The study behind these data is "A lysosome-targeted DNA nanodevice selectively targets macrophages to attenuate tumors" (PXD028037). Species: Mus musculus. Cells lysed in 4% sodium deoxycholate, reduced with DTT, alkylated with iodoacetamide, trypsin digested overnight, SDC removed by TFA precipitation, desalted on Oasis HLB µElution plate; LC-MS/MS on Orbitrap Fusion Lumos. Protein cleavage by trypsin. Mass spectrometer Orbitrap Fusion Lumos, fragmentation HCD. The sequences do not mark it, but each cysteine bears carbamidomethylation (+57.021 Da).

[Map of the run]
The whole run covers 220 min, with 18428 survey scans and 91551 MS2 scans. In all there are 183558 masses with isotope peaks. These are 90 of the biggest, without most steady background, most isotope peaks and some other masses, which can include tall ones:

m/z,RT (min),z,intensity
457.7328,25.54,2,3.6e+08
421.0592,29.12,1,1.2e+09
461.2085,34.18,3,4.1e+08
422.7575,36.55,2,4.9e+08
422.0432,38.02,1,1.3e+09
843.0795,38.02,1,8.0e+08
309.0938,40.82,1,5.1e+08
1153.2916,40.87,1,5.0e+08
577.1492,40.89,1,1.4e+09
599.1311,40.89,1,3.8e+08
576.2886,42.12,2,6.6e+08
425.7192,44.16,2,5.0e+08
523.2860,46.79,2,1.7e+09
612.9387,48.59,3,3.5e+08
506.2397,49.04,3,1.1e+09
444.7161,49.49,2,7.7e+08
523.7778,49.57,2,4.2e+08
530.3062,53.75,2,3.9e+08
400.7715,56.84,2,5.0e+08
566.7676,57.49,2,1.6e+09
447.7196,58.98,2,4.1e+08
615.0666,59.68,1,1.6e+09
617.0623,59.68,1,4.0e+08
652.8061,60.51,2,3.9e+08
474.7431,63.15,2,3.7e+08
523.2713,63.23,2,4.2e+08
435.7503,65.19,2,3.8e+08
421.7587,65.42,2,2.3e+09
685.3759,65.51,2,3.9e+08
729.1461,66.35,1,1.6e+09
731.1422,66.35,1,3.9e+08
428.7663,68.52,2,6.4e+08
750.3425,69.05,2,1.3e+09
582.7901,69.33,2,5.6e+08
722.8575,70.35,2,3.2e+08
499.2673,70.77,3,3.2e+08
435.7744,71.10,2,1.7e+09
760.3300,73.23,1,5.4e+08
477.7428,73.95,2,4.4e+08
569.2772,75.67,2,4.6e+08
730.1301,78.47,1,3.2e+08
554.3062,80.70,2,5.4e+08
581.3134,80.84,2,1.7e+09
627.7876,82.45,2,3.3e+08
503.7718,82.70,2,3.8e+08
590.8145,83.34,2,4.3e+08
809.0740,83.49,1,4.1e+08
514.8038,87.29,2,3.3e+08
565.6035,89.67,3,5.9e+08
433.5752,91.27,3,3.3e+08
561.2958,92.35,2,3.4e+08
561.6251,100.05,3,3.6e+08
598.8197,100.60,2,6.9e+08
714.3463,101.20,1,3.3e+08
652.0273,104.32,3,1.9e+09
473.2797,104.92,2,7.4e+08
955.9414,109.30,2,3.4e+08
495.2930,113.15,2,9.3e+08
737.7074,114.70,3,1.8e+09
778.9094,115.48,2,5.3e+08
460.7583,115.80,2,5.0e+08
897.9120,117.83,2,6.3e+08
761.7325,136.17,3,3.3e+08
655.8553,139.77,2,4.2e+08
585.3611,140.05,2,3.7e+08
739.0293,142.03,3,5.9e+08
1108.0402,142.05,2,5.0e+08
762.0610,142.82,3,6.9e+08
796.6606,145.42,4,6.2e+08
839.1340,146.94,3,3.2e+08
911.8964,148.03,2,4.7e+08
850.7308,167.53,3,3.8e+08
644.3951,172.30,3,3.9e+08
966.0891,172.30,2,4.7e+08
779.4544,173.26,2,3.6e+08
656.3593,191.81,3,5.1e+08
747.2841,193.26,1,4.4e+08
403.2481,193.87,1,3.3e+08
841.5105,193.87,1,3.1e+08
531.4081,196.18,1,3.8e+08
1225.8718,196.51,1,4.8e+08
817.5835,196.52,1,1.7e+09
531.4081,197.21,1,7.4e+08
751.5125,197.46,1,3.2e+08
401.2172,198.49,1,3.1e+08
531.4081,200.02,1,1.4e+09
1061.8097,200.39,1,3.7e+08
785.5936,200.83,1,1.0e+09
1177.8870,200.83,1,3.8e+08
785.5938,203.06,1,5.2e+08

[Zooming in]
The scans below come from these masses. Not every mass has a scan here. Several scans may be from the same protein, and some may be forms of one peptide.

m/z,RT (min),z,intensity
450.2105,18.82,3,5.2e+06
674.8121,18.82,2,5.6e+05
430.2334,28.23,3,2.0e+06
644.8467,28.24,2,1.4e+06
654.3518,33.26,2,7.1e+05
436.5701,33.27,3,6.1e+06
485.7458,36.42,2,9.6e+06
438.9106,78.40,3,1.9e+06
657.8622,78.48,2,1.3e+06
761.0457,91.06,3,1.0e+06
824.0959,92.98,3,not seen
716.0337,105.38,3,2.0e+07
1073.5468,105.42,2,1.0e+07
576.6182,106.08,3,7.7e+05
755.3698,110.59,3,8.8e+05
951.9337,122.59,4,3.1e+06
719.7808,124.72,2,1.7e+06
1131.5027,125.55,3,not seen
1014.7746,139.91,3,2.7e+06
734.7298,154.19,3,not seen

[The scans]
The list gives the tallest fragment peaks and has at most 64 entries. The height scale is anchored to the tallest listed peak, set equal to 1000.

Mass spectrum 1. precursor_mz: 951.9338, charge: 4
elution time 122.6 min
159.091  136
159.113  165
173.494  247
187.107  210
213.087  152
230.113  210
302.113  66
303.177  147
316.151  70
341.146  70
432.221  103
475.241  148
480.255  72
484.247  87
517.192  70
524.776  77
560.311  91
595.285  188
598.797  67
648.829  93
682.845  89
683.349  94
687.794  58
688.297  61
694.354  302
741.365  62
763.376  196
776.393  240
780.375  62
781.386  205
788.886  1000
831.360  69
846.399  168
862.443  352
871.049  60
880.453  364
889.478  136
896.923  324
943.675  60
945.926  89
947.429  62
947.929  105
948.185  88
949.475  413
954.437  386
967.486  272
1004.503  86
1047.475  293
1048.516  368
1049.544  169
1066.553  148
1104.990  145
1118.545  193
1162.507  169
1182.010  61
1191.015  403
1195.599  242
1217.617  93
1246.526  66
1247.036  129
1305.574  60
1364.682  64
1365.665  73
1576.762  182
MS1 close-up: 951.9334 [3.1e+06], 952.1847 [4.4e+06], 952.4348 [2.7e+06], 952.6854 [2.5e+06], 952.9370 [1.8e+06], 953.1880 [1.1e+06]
Putative IDs:
#1 SVVGHDVSVSVETQGDDWDTDPDFVNDISEKEQR, very high, 99%
Source protein: Hematopoietic lineage cell-specific protein (Hcls1, P49710)
Fragment matches: 303.177 [y2], 432.221 [y3], 560.311 [y4], 776.393 [y6], 889.478 [y7], 1004.503 [y8], 1118.545 [y9], 1217.617 [y10], 1364.682 [y11], 682.845 [y11 2+], 1576.762 [y13], 788.886 [y13 2+], 846.399 [y14 2+], 896.923 [y15 2+], 954.437 [y16 2+], 1047.475 [y17 2+], 1104.990 [y18 2+], 1162.507 [y19 2+], 1191.015 [y20 2+], 1305.574 [y22 2+], 187.107 [b2], 480.255 [b5], 595.285 [b6], 694.354 [b7], 781.386 [b8], 880.453 [b9], 967.486 [b10], 484.247 [b10 2+], 1066.553 [b11], 1195.599 [b12], 648.829 [b13 2+], 741.365 [b15 2+], 780.375 [y13-NH3 2+], 945.926 [y16-NH3 2+], 1182.010 [y20-H2O 2+], 1246.526 [y21-NH3 2+], 763.376 [b8-H2O], 862.443 [b9-H2O], 949.475 [b10-H2O], 475.241 [b10-H2O 2+], 524.776 [b11-H2O 2+], 159.113 [a2], 947.429 [precursor-H2O 4+], 213.087 [DP internal], 230.113 [TQ internal], 302.113 [DW internal], 316.151 [SVE internal], 688.297 [PDFVND internal], 159.091 [immonium W], 683.349 [y11 2+ M+1], 1247.036 [y21-NH3 2+ M+1]

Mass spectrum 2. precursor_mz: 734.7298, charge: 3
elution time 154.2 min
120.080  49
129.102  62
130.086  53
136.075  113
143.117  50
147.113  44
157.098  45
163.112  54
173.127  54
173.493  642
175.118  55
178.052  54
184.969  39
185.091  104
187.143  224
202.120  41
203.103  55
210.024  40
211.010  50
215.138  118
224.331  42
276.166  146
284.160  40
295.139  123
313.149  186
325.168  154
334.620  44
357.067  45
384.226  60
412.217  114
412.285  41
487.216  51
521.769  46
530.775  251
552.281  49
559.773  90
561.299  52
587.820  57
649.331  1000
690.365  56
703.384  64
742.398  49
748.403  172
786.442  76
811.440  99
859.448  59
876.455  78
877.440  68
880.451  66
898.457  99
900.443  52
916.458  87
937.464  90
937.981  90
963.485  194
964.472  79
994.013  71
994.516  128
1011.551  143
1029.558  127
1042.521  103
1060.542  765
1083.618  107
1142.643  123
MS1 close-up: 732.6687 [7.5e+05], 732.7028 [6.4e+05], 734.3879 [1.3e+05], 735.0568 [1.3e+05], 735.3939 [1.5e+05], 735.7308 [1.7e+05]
Putative IDs:
#1 VGLGISQSSSLLPSQVPFETR, very high, 99%
Source protein: Phosphatidylinositol-3,5-bisphosphate 3-phosphatase MTMR3 (Mtmr3, Q8K296)
Fragment matches: 175.118 [y1], 276.166 [y2], 552.281 [y4], 649.331 [y5], 325.168 [y5 2+], 748.403 [y6], 876.455 [y7], 963.485 [y8], 1060.542 [y9], 530.775 [y9 2+], 157.098 [b2], 742.398 [b8], 916.458 [b10], 1029.558 [b11], 1142.643 [b12], 1042.521 [y9-H2O], 521.769 [y9-H2O 2+], 811.440 [b9-H2O], 898.457 [b10-H2O], 1011.551 [b11-H2O], 129.102 [a2], 185.091 [PS internal], 295.139 [PSQ-H2O internal], 313.149 [PSQ internal], 412.217 [PSQV internal], 120.080 [immonium F]

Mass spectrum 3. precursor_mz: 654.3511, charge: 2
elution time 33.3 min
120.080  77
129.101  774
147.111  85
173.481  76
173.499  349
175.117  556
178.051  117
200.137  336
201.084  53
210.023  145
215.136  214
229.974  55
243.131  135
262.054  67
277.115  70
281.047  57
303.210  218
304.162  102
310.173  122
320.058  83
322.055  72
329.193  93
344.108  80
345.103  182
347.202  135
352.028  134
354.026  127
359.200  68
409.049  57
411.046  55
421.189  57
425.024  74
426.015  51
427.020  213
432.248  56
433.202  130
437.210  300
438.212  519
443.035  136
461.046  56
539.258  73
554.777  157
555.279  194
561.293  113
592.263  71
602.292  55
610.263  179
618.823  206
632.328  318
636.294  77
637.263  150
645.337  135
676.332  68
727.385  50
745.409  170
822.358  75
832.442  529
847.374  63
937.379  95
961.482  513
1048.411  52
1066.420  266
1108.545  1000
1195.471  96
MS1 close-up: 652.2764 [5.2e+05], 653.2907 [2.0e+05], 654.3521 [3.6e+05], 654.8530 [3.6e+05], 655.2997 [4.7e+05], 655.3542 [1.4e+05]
Putative IDs:
#1 AKFESLAEEKR, very high, 99%
Source protein: Hematopoietic lineage cell-specific protein (Hcls1, P49710)
Fragment matches: 175.117 [y1], 303.210 [y2], 432.248 [y3], 561.293 [y4], 632.328 [y5], 745.409 [y6], 832.442 [y7], 961.482 [y8], 1108.545 [y9], 554.777 [y9 2+], 618.823 [y10 2+], 200.137 [b2], 347.202 [b3], 329.193 [b3-H2O], 645.337 [precursor-H2O 2+], 201.084 [AE internal], 277.115 [FE internal], 120.080 [immonium F], 555.279 [y9 2+ M+1]

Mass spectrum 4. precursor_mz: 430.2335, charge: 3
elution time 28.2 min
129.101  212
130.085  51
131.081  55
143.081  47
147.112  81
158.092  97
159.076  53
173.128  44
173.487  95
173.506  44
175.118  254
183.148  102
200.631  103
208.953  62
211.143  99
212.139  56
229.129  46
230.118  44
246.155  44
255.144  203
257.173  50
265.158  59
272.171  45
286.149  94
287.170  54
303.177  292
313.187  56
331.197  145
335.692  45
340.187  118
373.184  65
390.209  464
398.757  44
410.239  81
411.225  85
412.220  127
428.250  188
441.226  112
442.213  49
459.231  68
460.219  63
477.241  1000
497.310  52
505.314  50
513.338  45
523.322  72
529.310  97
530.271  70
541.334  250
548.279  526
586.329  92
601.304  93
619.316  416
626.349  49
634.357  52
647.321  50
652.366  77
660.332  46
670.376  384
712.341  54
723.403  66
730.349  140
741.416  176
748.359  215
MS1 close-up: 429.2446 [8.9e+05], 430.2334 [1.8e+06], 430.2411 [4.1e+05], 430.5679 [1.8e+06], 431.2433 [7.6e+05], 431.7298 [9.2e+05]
Putative IDs:
#1 KTTPIEAASSGAR, very high, 99%
Source protein: Hematopoietic lineage cell-specific protein (Hcls1, P49710)
Fragment matches: 175.118 [y1], 246.155 [y2], 303.177 [y3], 390.209 [y4], 477.241 [y5], 548.279 [y6], 619.316 [y7], 748.359 [y8], 530.271 [y11 2+], 331.197 [b3], 428.250 [b4], 541.334 [b5], 670.376 [b6], 335.692 [b6 2+], 741.416 [b7], 158.092 [y1-NH3], 229.129 [y2-NH3], 286.149 [y3-NH3], 373.184 [y4-NH3], 459.231 [y5-H2O], 460.219 [y5-NH3], 230.118 [y5-H2O 2+], 601.304 [y7-H2O], 730.349 [y8-H2O], 212.139 [b2-H2O], 313.187 [b3-H2O], 410.239 [b4-H2O], 411.225 [b4-NH3], 523.322 [b5-H2O], 652.366 [b6-H2O], 723.403 [b7-H2O], 513.338 [a5], 131.081 [AS-CO internal], 143.081 [AA internal], 159.076 [AS internal], 183.148 [PI-CO internal], 211.143 [PI internal], 340.187 [PIE internal]

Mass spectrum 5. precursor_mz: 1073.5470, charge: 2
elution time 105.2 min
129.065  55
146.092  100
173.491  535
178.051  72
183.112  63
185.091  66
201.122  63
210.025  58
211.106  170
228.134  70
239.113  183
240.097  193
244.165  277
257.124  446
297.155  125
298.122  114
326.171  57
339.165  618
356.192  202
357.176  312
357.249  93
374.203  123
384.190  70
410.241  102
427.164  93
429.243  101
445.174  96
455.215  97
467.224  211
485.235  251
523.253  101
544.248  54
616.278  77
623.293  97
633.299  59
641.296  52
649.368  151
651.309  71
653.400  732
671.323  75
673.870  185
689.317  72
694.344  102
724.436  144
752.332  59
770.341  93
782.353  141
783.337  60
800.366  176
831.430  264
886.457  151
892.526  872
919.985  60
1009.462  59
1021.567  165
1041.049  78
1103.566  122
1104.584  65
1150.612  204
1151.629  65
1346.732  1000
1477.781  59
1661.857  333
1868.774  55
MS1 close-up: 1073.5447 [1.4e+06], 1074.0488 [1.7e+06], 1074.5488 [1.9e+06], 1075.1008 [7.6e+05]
Putative IDs:
#1 EVQQPSMPVEEPAAPAQLPK, very high, 99%
Source protein: Hematopoietic lineage cell-specific protein (Hcls1, P49710)
Fragment matches: 244.165 [y2], 357.249 [y3], 653.400 [y6], 724.436 [y7], 892.526 [y9], 1021.567 [y10], 1150.612 [y11], 1346.732 [y13], 673.870 [y13 2+], 1477.781 [y14], 1661.857 [y16], 831.430 [y16 2+], 357.176 [b3], 485.235 [b4], 800.366 [b7], 886.457 [y17-H2O 2+], 211.106 [b2-H2O], 339.165 [b3-H2O], 467.224 [b4-H2O], 651.309 [b6-H2O], 782.353 [b7-H2O], 783.337 [b7-NH3], 201.122 [a2], 185.091 [PS internal], 228.134 [VQ internal], 257.124 [QQ internal], 297.155 [PAQ internal], 326.171 [PVE internal], 356.192 [VQQ internal], 410.241 [PAQL internal], 455.215 [PVEE internal], 641.296 [PSMPVE internal]

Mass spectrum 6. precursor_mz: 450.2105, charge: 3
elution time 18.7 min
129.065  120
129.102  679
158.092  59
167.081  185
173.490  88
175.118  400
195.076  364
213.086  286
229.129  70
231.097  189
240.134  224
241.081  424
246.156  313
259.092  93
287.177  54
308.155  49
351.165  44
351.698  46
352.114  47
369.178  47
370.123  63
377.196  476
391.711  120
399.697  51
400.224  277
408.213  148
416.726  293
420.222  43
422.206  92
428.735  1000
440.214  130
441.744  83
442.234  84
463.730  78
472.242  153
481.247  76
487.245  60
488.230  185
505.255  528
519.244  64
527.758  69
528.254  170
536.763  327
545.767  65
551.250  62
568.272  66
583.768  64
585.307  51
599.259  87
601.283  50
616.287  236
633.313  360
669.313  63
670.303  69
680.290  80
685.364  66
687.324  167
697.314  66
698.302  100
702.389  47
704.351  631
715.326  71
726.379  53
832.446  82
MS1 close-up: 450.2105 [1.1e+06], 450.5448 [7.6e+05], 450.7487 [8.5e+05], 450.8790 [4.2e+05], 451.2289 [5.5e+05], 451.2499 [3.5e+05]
Putative IDs:
#1 EEEEKAQQMAR, very high, 99%
Source protein: Hematopoietic lineage cell-specific protein (Hcls1, P49710)
Fragment matches: 175.118 [y1], 246.156 [y2], 377.196 [y3], 505.255 [y4], 633.313 [y5], 704.351 [y6], 832.446 [y7], 416.726 [y7 2+], 481.247 [y8 2+], 545.767 [y9 2+], 259.092 [b2], 158.092 [y1-NH3], 229.129 [y2-NH3], 487.245 [y4-H2O], 488.230 [y4-NH3], 616.287 [y5-NH3], 687.324 [y6-NH3], 408.213 [y7-NH3 2+], 472.242 [y8-H2O 2+], 536.763 [y9-H2O 2+], 601.283 [y10-H2O 2+], 241.081 [b2-H2O], 370.123 [b3-H2O], 698.302 [b6-H2O], 231.097 [a2]

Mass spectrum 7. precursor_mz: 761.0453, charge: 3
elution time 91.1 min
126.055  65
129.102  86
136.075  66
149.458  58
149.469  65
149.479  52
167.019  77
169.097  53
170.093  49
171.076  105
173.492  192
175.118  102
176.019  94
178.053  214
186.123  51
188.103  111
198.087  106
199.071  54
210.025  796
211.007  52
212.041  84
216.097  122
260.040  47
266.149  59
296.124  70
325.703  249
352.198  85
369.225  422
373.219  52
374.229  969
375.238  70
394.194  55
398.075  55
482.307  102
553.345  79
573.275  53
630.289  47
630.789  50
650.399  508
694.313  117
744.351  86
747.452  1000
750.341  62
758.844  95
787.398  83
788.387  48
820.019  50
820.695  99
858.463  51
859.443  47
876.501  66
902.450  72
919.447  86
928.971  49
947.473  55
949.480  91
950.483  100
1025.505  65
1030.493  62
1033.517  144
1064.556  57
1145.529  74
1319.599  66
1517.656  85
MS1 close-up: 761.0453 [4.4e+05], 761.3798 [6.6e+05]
Putative IDs:
#1 QSPLQNHLEDNEEPPALPPR, high, 90%
Source protein: Hematopoietic lineage cell-specific protein (Hcls1, P49710)
Fragment matches: 175.118 [y1], 369.225 [y3], 482.307 [y4], 553.345 [y5], 650.399 [y6], 325.703 [y6 2+], 747.452 [y7], 374.229 [y7 2+], 876.501 [y8], 1033.517 [y18 2+], 216.097 [b2], 352.198 [y3-NH3], 919.447 [y16-H2O 2+], 198.087 [b2-H2O], 199.071 [b2-NH3], 296.124 [b3-NH3], 394.194 [b7-H2O 2+], 1030.493 [b9-NH3], 1145.529 [b10-NH3], 630.289 [b11-NH3 2+], 694.313 [b12-H2O 2+], 1517.656 [b13-NH3], 188.103 [a2], 169.097 [PA internal], 266.149 [PPA internal], 630.789 [b11-NH3 2+ M+1]

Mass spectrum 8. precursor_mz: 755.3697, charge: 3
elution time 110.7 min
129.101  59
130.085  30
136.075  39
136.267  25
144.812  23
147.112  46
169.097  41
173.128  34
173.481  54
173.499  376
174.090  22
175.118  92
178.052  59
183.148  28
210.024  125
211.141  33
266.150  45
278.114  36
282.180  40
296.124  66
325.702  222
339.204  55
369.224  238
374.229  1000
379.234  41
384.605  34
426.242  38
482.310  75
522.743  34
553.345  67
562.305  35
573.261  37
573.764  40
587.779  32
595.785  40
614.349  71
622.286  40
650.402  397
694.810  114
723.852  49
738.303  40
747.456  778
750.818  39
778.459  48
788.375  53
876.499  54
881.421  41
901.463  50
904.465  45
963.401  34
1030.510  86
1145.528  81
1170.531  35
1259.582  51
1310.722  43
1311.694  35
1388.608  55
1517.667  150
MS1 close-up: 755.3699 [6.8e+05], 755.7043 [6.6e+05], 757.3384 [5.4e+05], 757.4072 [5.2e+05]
Compared with scan 7, the neutral mass is about 17.03 Da lighter. Recurring here: scan 7's y3, y4, y5, y6, y6 2+, y7, y7 2+ and y8.
Putative IDs:
#1 (pyro)-QSPLQNHLEDNEEPPALPPR, very high, 99%
Source protein: Hematopoietic lineage cell-specific protein (Hcls1, P49710)
Fragment matches: 175.118 [y1], 369.224 [y3], 482.310 [y4], 553.345 [y5], 650.402 [y6], 325.702 [y6 2+], 747.456 [y7], 374.229 [y7 2+], 876.499 [y8], 296.124 [b3], 788.375 [b7], 901.463 [b8], 1030.510 [b9], 1145.528 [b10], 573.261 [b10 2+], 1259.582 [b11], 1388.608 [b12], 694.810 [b12 2+], 1517.667 [b13], 278.114 [b3-H2O], 750.818 [b13-NH3 2+], 169.097 [PA internal], 266.150 [PPA internal], 282.180 [PAL internal], 339.204 [PLQ internal], 379.234 [PPAL internal], 573.764 [b10 2+ M+1]

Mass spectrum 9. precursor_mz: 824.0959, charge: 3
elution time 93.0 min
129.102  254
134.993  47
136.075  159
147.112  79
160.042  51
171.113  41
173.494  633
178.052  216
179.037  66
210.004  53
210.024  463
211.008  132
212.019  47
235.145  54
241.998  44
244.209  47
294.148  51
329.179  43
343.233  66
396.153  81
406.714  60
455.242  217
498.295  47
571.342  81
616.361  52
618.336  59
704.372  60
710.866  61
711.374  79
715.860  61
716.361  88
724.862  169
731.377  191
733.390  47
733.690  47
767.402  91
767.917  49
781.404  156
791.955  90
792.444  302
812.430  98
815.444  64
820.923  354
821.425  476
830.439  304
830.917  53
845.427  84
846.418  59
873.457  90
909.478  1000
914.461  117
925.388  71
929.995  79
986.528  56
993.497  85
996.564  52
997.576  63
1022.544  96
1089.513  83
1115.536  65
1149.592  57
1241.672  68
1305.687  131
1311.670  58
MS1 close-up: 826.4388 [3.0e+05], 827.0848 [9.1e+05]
Putative IDs:
#1 KISSEVWPPAESHLPPESQPVR, low, 60%
Source protein: Hematopoietic lineage cell-specific protein (Hcls1, P49710), if the peptide is right
Fragment matches: 812.430 [y7], 406.714 [y7 2+], 909.478 [y8], 455.242 [y8 2+], 820.923 [y15 2+], 830.439 [b7], 724.862 [b13 2+], 781.404 [b14 2+], 715.860 [b13-H2O 2+], 716.361 [b13-H2O 2+ M+1], 821.425 [y15 2+ M+1]

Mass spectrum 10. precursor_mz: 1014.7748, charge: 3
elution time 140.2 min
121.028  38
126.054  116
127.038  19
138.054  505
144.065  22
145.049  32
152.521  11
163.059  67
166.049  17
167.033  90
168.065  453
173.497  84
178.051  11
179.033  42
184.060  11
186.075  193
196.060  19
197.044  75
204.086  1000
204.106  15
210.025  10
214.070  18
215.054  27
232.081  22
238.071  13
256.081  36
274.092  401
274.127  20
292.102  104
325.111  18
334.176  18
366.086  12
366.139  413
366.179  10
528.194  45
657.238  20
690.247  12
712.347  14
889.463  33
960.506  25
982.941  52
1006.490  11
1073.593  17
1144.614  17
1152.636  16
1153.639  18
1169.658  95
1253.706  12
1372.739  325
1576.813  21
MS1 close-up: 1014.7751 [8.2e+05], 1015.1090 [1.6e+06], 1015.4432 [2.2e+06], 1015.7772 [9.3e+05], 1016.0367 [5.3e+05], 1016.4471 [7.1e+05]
Putative IDs: no reliable match

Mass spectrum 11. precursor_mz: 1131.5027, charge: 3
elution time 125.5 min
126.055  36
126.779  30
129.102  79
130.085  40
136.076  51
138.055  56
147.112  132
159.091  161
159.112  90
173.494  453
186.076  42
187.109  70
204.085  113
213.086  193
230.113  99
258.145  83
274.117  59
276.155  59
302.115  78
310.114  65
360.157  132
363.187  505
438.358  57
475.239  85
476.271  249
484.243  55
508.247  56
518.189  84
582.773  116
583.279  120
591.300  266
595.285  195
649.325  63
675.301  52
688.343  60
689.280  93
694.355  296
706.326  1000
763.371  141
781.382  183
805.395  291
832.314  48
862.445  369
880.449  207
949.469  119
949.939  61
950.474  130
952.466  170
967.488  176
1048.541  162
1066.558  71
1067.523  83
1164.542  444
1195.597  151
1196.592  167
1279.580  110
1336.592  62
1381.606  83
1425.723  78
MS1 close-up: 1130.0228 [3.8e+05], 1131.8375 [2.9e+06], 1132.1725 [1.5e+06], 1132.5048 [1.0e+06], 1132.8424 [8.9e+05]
Against scan 1, the neutral mass is about 412.22 Da lighter. Recurring here: that scan's b6, b7, b8, b9, b10, b10 2+, b11 and b12. Shifted by that mass, divided by the ion's charge: that scan's y9 to 706.326 (y6 here), y10 to 805.395 (y7 here), y11 to 952.466 (y8 here), y13 to 1164.542 (y10 here), y13 2+ to 582.773 (y10 2+ here).
Putative IDs:
#1 SVVGHDVSVSVETQGDDWDTDPDFVN(deam)DISEK, very high, 99%
Source protein: Hematopoietic lineage cell-specific protein (Hcls1, P49710)
Fragment matches: 147.112 [y1], 276.155 [y2], 363.187 [y3], 476.271 [y4], 591.300 [y5], 706.326 [y6], 805.395 [y7], 952.466 [y8], 1164.542 [y10], 582.773 [y10 2+], 1279.580 [y11], 187.109 [b2], 595.285 [b6], 694.355 [b7], 781.382 [b8], 880.449 [b9], 967.488 [b10], 484.243 [b10 2+], 1066.558 [b11], 1195.597 [b12], 129.102 [y1-H2O], 130.085 [y1-NH3], 258.145 [y2-H2O], 763.371 [b8-H2O], 862.445 [b9-H2O], 949.469 [b10-H2O], 475.239 [b10-H2O 2+], 1048.541 [b11-H2O], 159.112 [a2], 213.086 [DP internal], 230.113 [TQ internal], 274.117 [DW-CO internal], 302.115 [DW internal], 310.114 [GHD internal], 360.157 [PDF internal], 518.189 [DWDT internal], 689.280 [PDFVN(deam)D internal], 159.091 [immonium W], 583.279 [y10 2+ M+1], 950.474 [b10-H2O M+1], 1196.592 [b12 M+1]

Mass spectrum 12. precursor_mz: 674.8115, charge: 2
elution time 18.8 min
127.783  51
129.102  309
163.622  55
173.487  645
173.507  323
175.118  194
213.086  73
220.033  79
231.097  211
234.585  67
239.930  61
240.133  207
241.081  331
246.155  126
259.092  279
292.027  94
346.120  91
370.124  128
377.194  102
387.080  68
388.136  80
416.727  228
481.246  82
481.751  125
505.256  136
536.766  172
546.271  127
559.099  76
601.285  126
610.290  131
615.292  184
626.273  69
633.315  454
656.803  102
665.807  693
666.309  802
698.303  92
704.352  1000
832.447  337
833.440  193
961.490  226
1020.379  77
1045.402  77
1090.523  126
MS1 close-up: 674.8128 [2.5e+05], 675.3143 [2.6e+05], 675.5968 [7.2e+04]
The same neutral mass as scan 6, at another charge and at about the same time. The peaks in common include scan 6's y2, y3, y4, y5, y6, y7, y7 2+ and y8 2+.
Putative IDs:
#1 EEEEKAQQMAR, very high, 99%
Source protein: Hematopoietic lineage cell-specific protein (Hcls1, P49710)
Fragment matches: 175.118 [y1], 246.155 [y2], 377.194 [y3], 505.256 [y4], 633.315 [y5], 704.352 [y6], 832.447 [y7], 416.727 [y7 2+], 961.490 [y8], 481.246 [y8 2+], 1090.523 [y9], 610.290 [y10 2+], 259.092 [b2], 388.136 [b3], 536.766 [y9-H2O 2+], 601.285 [y10-H2O 2+], 241.081 [b2-H2O], 370.124 [b3-H2O], 698.303 [b6-H2O], 231.097 [a2], 665.807 [precursor-H2O 2+], 666.309 [precursor-H2O 2+ M+1]

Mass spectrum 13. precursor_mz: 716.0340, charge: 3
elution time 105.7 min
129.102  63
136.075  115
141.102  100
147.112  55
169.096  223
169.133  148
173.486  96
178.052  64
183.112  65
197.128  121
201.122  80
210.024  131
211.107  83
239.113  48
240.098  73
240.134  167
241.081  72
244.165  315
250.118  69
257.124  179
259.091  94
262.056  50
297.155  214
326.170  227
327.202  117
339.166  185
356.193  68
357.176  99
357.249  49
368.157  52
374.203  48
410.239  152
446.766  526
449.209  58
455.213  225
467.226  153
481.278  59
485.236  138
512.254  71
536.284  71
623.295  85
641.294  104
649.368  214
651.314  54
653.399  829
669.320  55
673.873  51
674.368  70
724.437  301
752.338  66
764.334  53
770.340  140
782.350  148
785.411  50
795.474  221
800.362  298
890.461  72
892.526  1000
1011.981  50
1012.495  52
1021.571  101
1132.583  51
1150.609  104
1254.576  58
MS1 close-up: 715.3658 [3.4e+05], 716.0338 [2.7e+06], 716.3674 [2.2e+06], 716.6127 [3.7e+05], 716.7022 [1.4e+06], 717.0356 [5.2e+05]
The same neutral mass as scan 5, in a different charge state. The peaks in common include scan 5's y2, y3, y6, y7, y9, y10, y11 and y13 2+.
Putative IDs:
#1 EVQQPSMPVEEPAAPAQLPK, very high, 99%
Source protein: Hematopoietic lineage cell-specific protein (Hcls1, P49710)
Fragment matches: 147.112 [y1], 244.165 [y2], 357.249 [y3], 653.399 [y6], 327.202 [y6 2+], 724.437 [y7], 795.474 [y8], 892.526 [y9], 446.766 [y9 2+], 1021.571 [y10], 1150.609 [y11], 673.873 [y13 2+], 357.176 [b3], 485.236 [b4], 669.320 [b6], 800.362 [b7], 1254.576 [b11], 129.102 [y1-H2O], 211.107 [b2-H2O], 339.166 [b3-H2O], 467.226 [b4-H2O], 651.314 [b6-H2O], 782.350 [b7-H2O], 201.122 [a2], 141.102 [PA-CO internal], 169.096 [PA internal], 169.133 [PV-CO internal], 197.128 [PV internal], 240.134 [PAA internal], 241.081 [EE-H2O internal], 257.124 [QQ internal], 259.091 [EE internal], 297.155 [PAQ internal], 326.170 [PVE internal], 356.193 [VQQ internal], 410.239 [PAQL internal], 455.213 [PVEE internal], 512.254 [PSMPV internal], 536.284 [PAAPAQ internal], 641.294 [PSMPVE internal]

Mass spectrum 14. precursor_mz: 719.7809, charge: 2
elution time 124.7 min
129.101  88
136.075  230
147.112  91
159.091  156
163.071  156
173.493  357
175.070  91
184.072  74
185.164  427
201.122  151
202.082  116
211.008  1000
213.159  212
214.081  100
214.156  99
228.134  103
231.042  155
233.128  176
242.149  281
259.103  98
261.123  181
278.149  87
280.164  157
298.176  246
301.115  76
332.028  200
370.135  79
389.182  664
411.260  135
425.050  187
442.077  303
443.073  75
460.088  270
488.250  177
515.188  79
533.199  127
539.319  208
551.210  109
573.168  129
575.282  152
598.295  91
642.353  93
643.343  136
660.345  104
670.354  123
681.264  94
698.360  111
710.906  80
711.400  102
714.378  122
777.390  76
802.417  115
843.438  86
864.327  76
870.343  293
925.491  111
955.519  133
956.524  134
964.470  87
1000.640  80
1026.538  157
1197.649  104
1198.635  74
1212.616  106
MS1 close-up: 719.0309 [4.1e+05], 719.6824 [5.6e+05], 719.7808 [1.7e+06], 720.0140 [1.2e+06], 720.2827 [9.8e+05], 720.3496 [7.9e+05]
Putative IDs: no peptide assigned

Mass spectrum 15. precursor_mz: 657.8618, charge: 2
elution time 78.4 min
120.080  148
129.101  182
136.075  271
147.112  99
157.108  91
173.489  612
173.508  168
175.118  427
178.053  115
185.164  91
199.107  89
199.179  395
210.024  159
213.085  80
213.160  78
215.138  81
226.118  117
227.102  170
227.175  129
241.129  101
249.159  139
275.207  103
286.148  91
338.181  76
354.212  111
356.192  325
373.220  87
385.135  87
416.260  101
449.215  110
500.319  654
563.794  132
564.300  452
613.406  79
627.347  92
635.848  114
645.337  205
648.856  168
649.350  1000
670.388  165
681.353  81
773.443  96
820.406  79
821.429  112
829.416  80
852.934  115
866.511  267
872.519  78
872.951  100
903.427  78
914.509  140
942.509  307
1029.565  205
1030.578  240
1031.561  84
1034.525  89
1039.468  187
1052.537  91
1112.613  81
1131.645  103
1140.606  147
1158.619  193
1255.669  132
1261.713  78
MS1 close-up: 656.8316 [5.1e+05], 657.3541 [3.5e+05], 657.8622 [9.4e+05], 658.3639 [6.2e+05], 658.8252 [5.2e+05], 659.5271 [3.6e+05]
Putative IDs:
#1 REYPVPSLPTR, very high, 99%
Source protein: Hematopoietic lineage cell-specific protein (Hcls1, P49710)
Fragment matches: 175.118 [y1], 373.220 [y3], 670.388 [y6], 866.511 [y8], 1029.565 [y9], 1158.619 [y10], 286.148 [b2], 449.215 [b3], 645.337 [b5], 829.416 [b7], 942.509 [b8], 1140.606 [b10], 157.108 [y1-H2O], 356.192 [y3-NH3], 914.509 [a8], 1112.613 [a10], 648.856 [precursor-H2O 2+], 649.350 [precursor-NH3 2+], 136.075 [immonium Y]

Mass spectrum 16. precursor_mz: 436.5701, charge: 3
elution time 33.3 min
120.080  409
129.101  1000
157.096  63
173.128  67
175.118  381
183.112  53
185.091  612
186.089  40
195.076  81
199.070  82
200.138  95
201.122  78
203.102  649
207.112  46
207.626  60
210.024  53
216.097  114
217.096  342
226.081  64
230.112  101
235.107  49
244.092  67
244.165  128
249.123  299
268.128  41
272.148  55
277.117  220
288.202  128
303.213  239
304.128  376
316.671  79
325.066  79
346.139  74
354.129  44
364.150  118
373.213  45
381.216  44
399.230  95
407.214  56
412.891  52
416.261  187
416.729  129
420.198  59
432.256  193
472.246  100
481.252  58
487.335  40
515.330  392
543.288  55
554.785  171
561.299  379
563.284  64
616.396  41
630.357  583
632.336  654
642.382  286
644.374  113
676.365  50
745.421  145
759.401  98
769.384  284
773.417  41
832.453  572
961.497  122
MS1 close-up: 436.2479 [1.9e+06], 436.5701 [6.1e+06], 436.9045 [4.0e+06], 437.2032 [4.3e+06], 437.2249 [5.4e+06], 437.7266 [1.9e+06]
Same neutral mass as scan 3, in a different charge state and at about the same time. Recurring here: that scan's y2, y3, y4, y5, y6, y7, y8 and y9 2+.
Putative IDs:
#1 AKFESLAEEKR, very high, 99%
Source protein: Hematopoietic lineage cell-specific protein (Hcls1, P49710)
Fragment matches: 175.118 [y1], 303.213 [y2], 432.256 [y3], 561.299 [y4], 632.336 [y5], 316.671 [y5 2+], 745.421 [y6], 373.213 [y6 2+], 832.453 [y7], 416.729 [y7 2+], 961.497 [y8], 481.252 [y8 2+], 554.785 [y9 2+], 412.891 [y10 3+], 200.138 [b2], 563.284 [b5], 676.365 [b6], 207.626 [y3-H2O 2+], 543.288 [y4-H2O], 272.148 [y4-H2O 2+], 472.246 [y8-H2O 2+], 183.112 [b2-NH3], 230.112 [b4-NH3 2+], 346.139 [FES-H2O internal], 364.150 [FES internal], 120.080 [immonium F]

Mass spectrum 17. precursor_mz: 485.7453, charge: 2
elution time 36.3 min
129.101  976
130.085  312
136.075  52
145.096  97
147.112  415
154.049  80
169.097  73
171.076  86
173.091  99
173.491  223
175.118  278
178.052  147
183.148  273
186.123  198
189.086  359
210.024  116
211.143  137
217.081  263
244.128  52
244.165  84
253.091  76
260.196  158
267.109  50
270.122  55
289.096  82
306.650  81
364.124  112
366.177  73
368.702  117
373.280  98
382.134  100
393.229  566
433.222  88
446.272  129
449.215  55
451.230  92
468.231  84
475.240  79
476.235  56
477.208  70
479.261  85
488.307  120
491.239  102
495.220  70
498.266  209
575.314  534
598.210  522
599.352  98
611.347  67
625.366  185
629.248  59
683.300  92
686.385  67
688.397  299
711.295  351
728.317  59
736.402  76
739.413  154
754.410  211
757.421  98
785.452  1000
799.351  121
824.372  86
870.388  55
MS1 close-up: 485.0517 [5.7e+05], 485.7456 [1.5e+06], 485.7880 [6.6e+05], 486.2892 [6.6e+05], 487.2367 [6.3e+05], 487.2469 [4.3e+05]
Putative IDs:
#1 SEEHDILK, very high, 99%
Source protein: Hematopoietic lineage cell-specific protein (Hcls1, P49710)
Fragment matches: 147.112 [y1], 260.196 [y2], 373.280 [y3], 488.307 [y4], 625.366 [y5], 754.410 [y6], 217.081 [b2], 598.210 [b5], 711.295 [b6], 824.372 [b7], 129.101 [y1-H2O], 130.085 [y1-NH3], 736.402 [y6-H2O], 368.702 [y6-H2O 2+], 433.222 [y7-H2O 2+], 189.086 [a2], 683.300 [a6], 364.124 [EHD-H2O internal], 366.177 [HDI internal], 382.134 [EHD internal], 479.261 [HDIL internal], 495.220 [EHDI internal]

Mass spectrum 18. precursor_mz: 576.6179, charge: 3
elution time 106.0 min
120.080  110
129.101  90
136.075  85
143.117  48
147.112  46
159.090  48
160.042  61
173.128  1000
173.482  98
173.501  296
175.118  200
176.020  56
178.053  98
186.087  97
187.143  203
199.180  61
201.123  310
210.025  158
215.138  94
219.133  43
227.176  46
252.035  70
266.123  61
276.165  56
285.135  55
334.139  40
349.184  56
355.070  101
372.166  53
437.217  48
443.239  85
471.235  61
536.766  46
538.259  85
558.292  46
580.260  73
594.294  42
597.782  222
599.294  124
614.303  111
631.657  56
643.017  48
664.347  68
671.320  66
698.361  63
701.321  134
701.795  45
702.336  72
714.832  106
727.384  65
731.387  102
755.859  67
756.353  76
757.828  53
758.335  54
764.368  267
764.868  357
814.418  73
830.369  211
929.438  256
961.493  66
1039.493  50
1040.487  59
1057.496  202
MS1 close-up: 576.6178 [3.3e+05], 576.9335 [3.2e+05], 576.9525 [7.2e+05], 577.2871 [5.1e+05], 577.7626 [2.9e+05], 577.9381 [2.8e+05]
Putative IDs:
#1 TVVSFHQVEYTFDR, very high, 99%
Source protein: Tumor necrosis factor alpha-induced protein 8 (Tnfaip8, D3Z325)
Fragment matches: 175.118 [y1], 437.217 [y3], 538.259 [y4], 701.321 [y5], 830.369 [y6], 929.438 [y7], 1057.496 [y8], 597.782 [y9 2+], 671.320 [y10 2+], 714.832 [y11 2+], 764.368 [y12 2+], 201.123 [b2], 1039.493 [y8-H2O], 1040.487 [y8-NH3], 755.859 [y12-NH3 2+], 173.128 [a2], 266.123 [HQ internal], 285.135 [FH internal], 372.166 [SFH internal], 471.235 [VSFH internal], 120.080 [immonium F], 136.075 [immonium Y], 764.868 [y12 2+ M+1]

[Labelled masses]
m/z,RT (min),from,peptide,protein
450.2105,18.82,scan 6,EEEEKAQQMAR,Hcls1
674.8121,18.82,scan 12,EEEEKAQQMAR,Hcls1
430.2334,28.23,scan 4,KTTPIEAASSGAR,Hcls1
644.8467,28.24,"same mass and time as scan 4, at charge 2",KTTPIEAASSGAR,Hcls1
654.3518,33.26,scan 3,AKFESLAEEKR,Hcls1
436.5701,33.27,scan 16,AKFESLAEEKR,Hcls1
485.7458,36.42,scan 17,SEEHDILK,Hcls1
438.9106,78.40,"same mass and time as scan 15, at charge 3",REYPVPSLPTR,Hcls1
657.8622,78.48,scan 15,REYPVPSLPTR,Hcls1
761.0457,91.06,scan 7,QSPLQNHLEDNEEPPALPPR,Hcls1
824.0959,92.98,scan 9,KISSEVWPPAESHLPPESQPVR (uncertain),"Hcls1, if the peptide is right"
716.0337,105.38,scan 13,EVQQPSMPVEEPAAPAQLPK,Hcls1
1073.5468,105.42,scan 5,EVQQPSMPVEEPAAPAQLPK,Hcls1
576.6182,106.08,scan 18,TVVSFHQVEYTFDR,Tnfaip8
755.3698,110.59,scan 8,(pyro)-QSPLQNHLEDNEEPPALPPR,Hcls1
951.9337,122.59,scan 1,SVVGHDVSVSVETQGDDWDTDPDFVNDISEKEQR,Hcls1
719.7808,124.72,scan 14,unlabelled,-
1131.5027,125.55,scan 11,SVVGHDVSVSVETQGDDWDTDPDFVN(deam)DISEK,Hcls1
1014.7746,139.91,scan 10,unlabelled,-
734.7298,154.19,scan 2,VGLGISQSSSLLPSQVPFETR,Mtmr3

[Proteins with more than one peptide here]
- Scans 1, 3, 4, 5, 6, 7, 8, 11, 12, 13, 15, 16 and 17: 9 peptides of Hematopoietic lineage cell-specific protein (Hcls1, P49710). These scans cover residues 4-37, 62-69, 224-236, 240-250, 253-263, 277-296 and 321-351 of its 486 residues. Scan 9 may belong here too.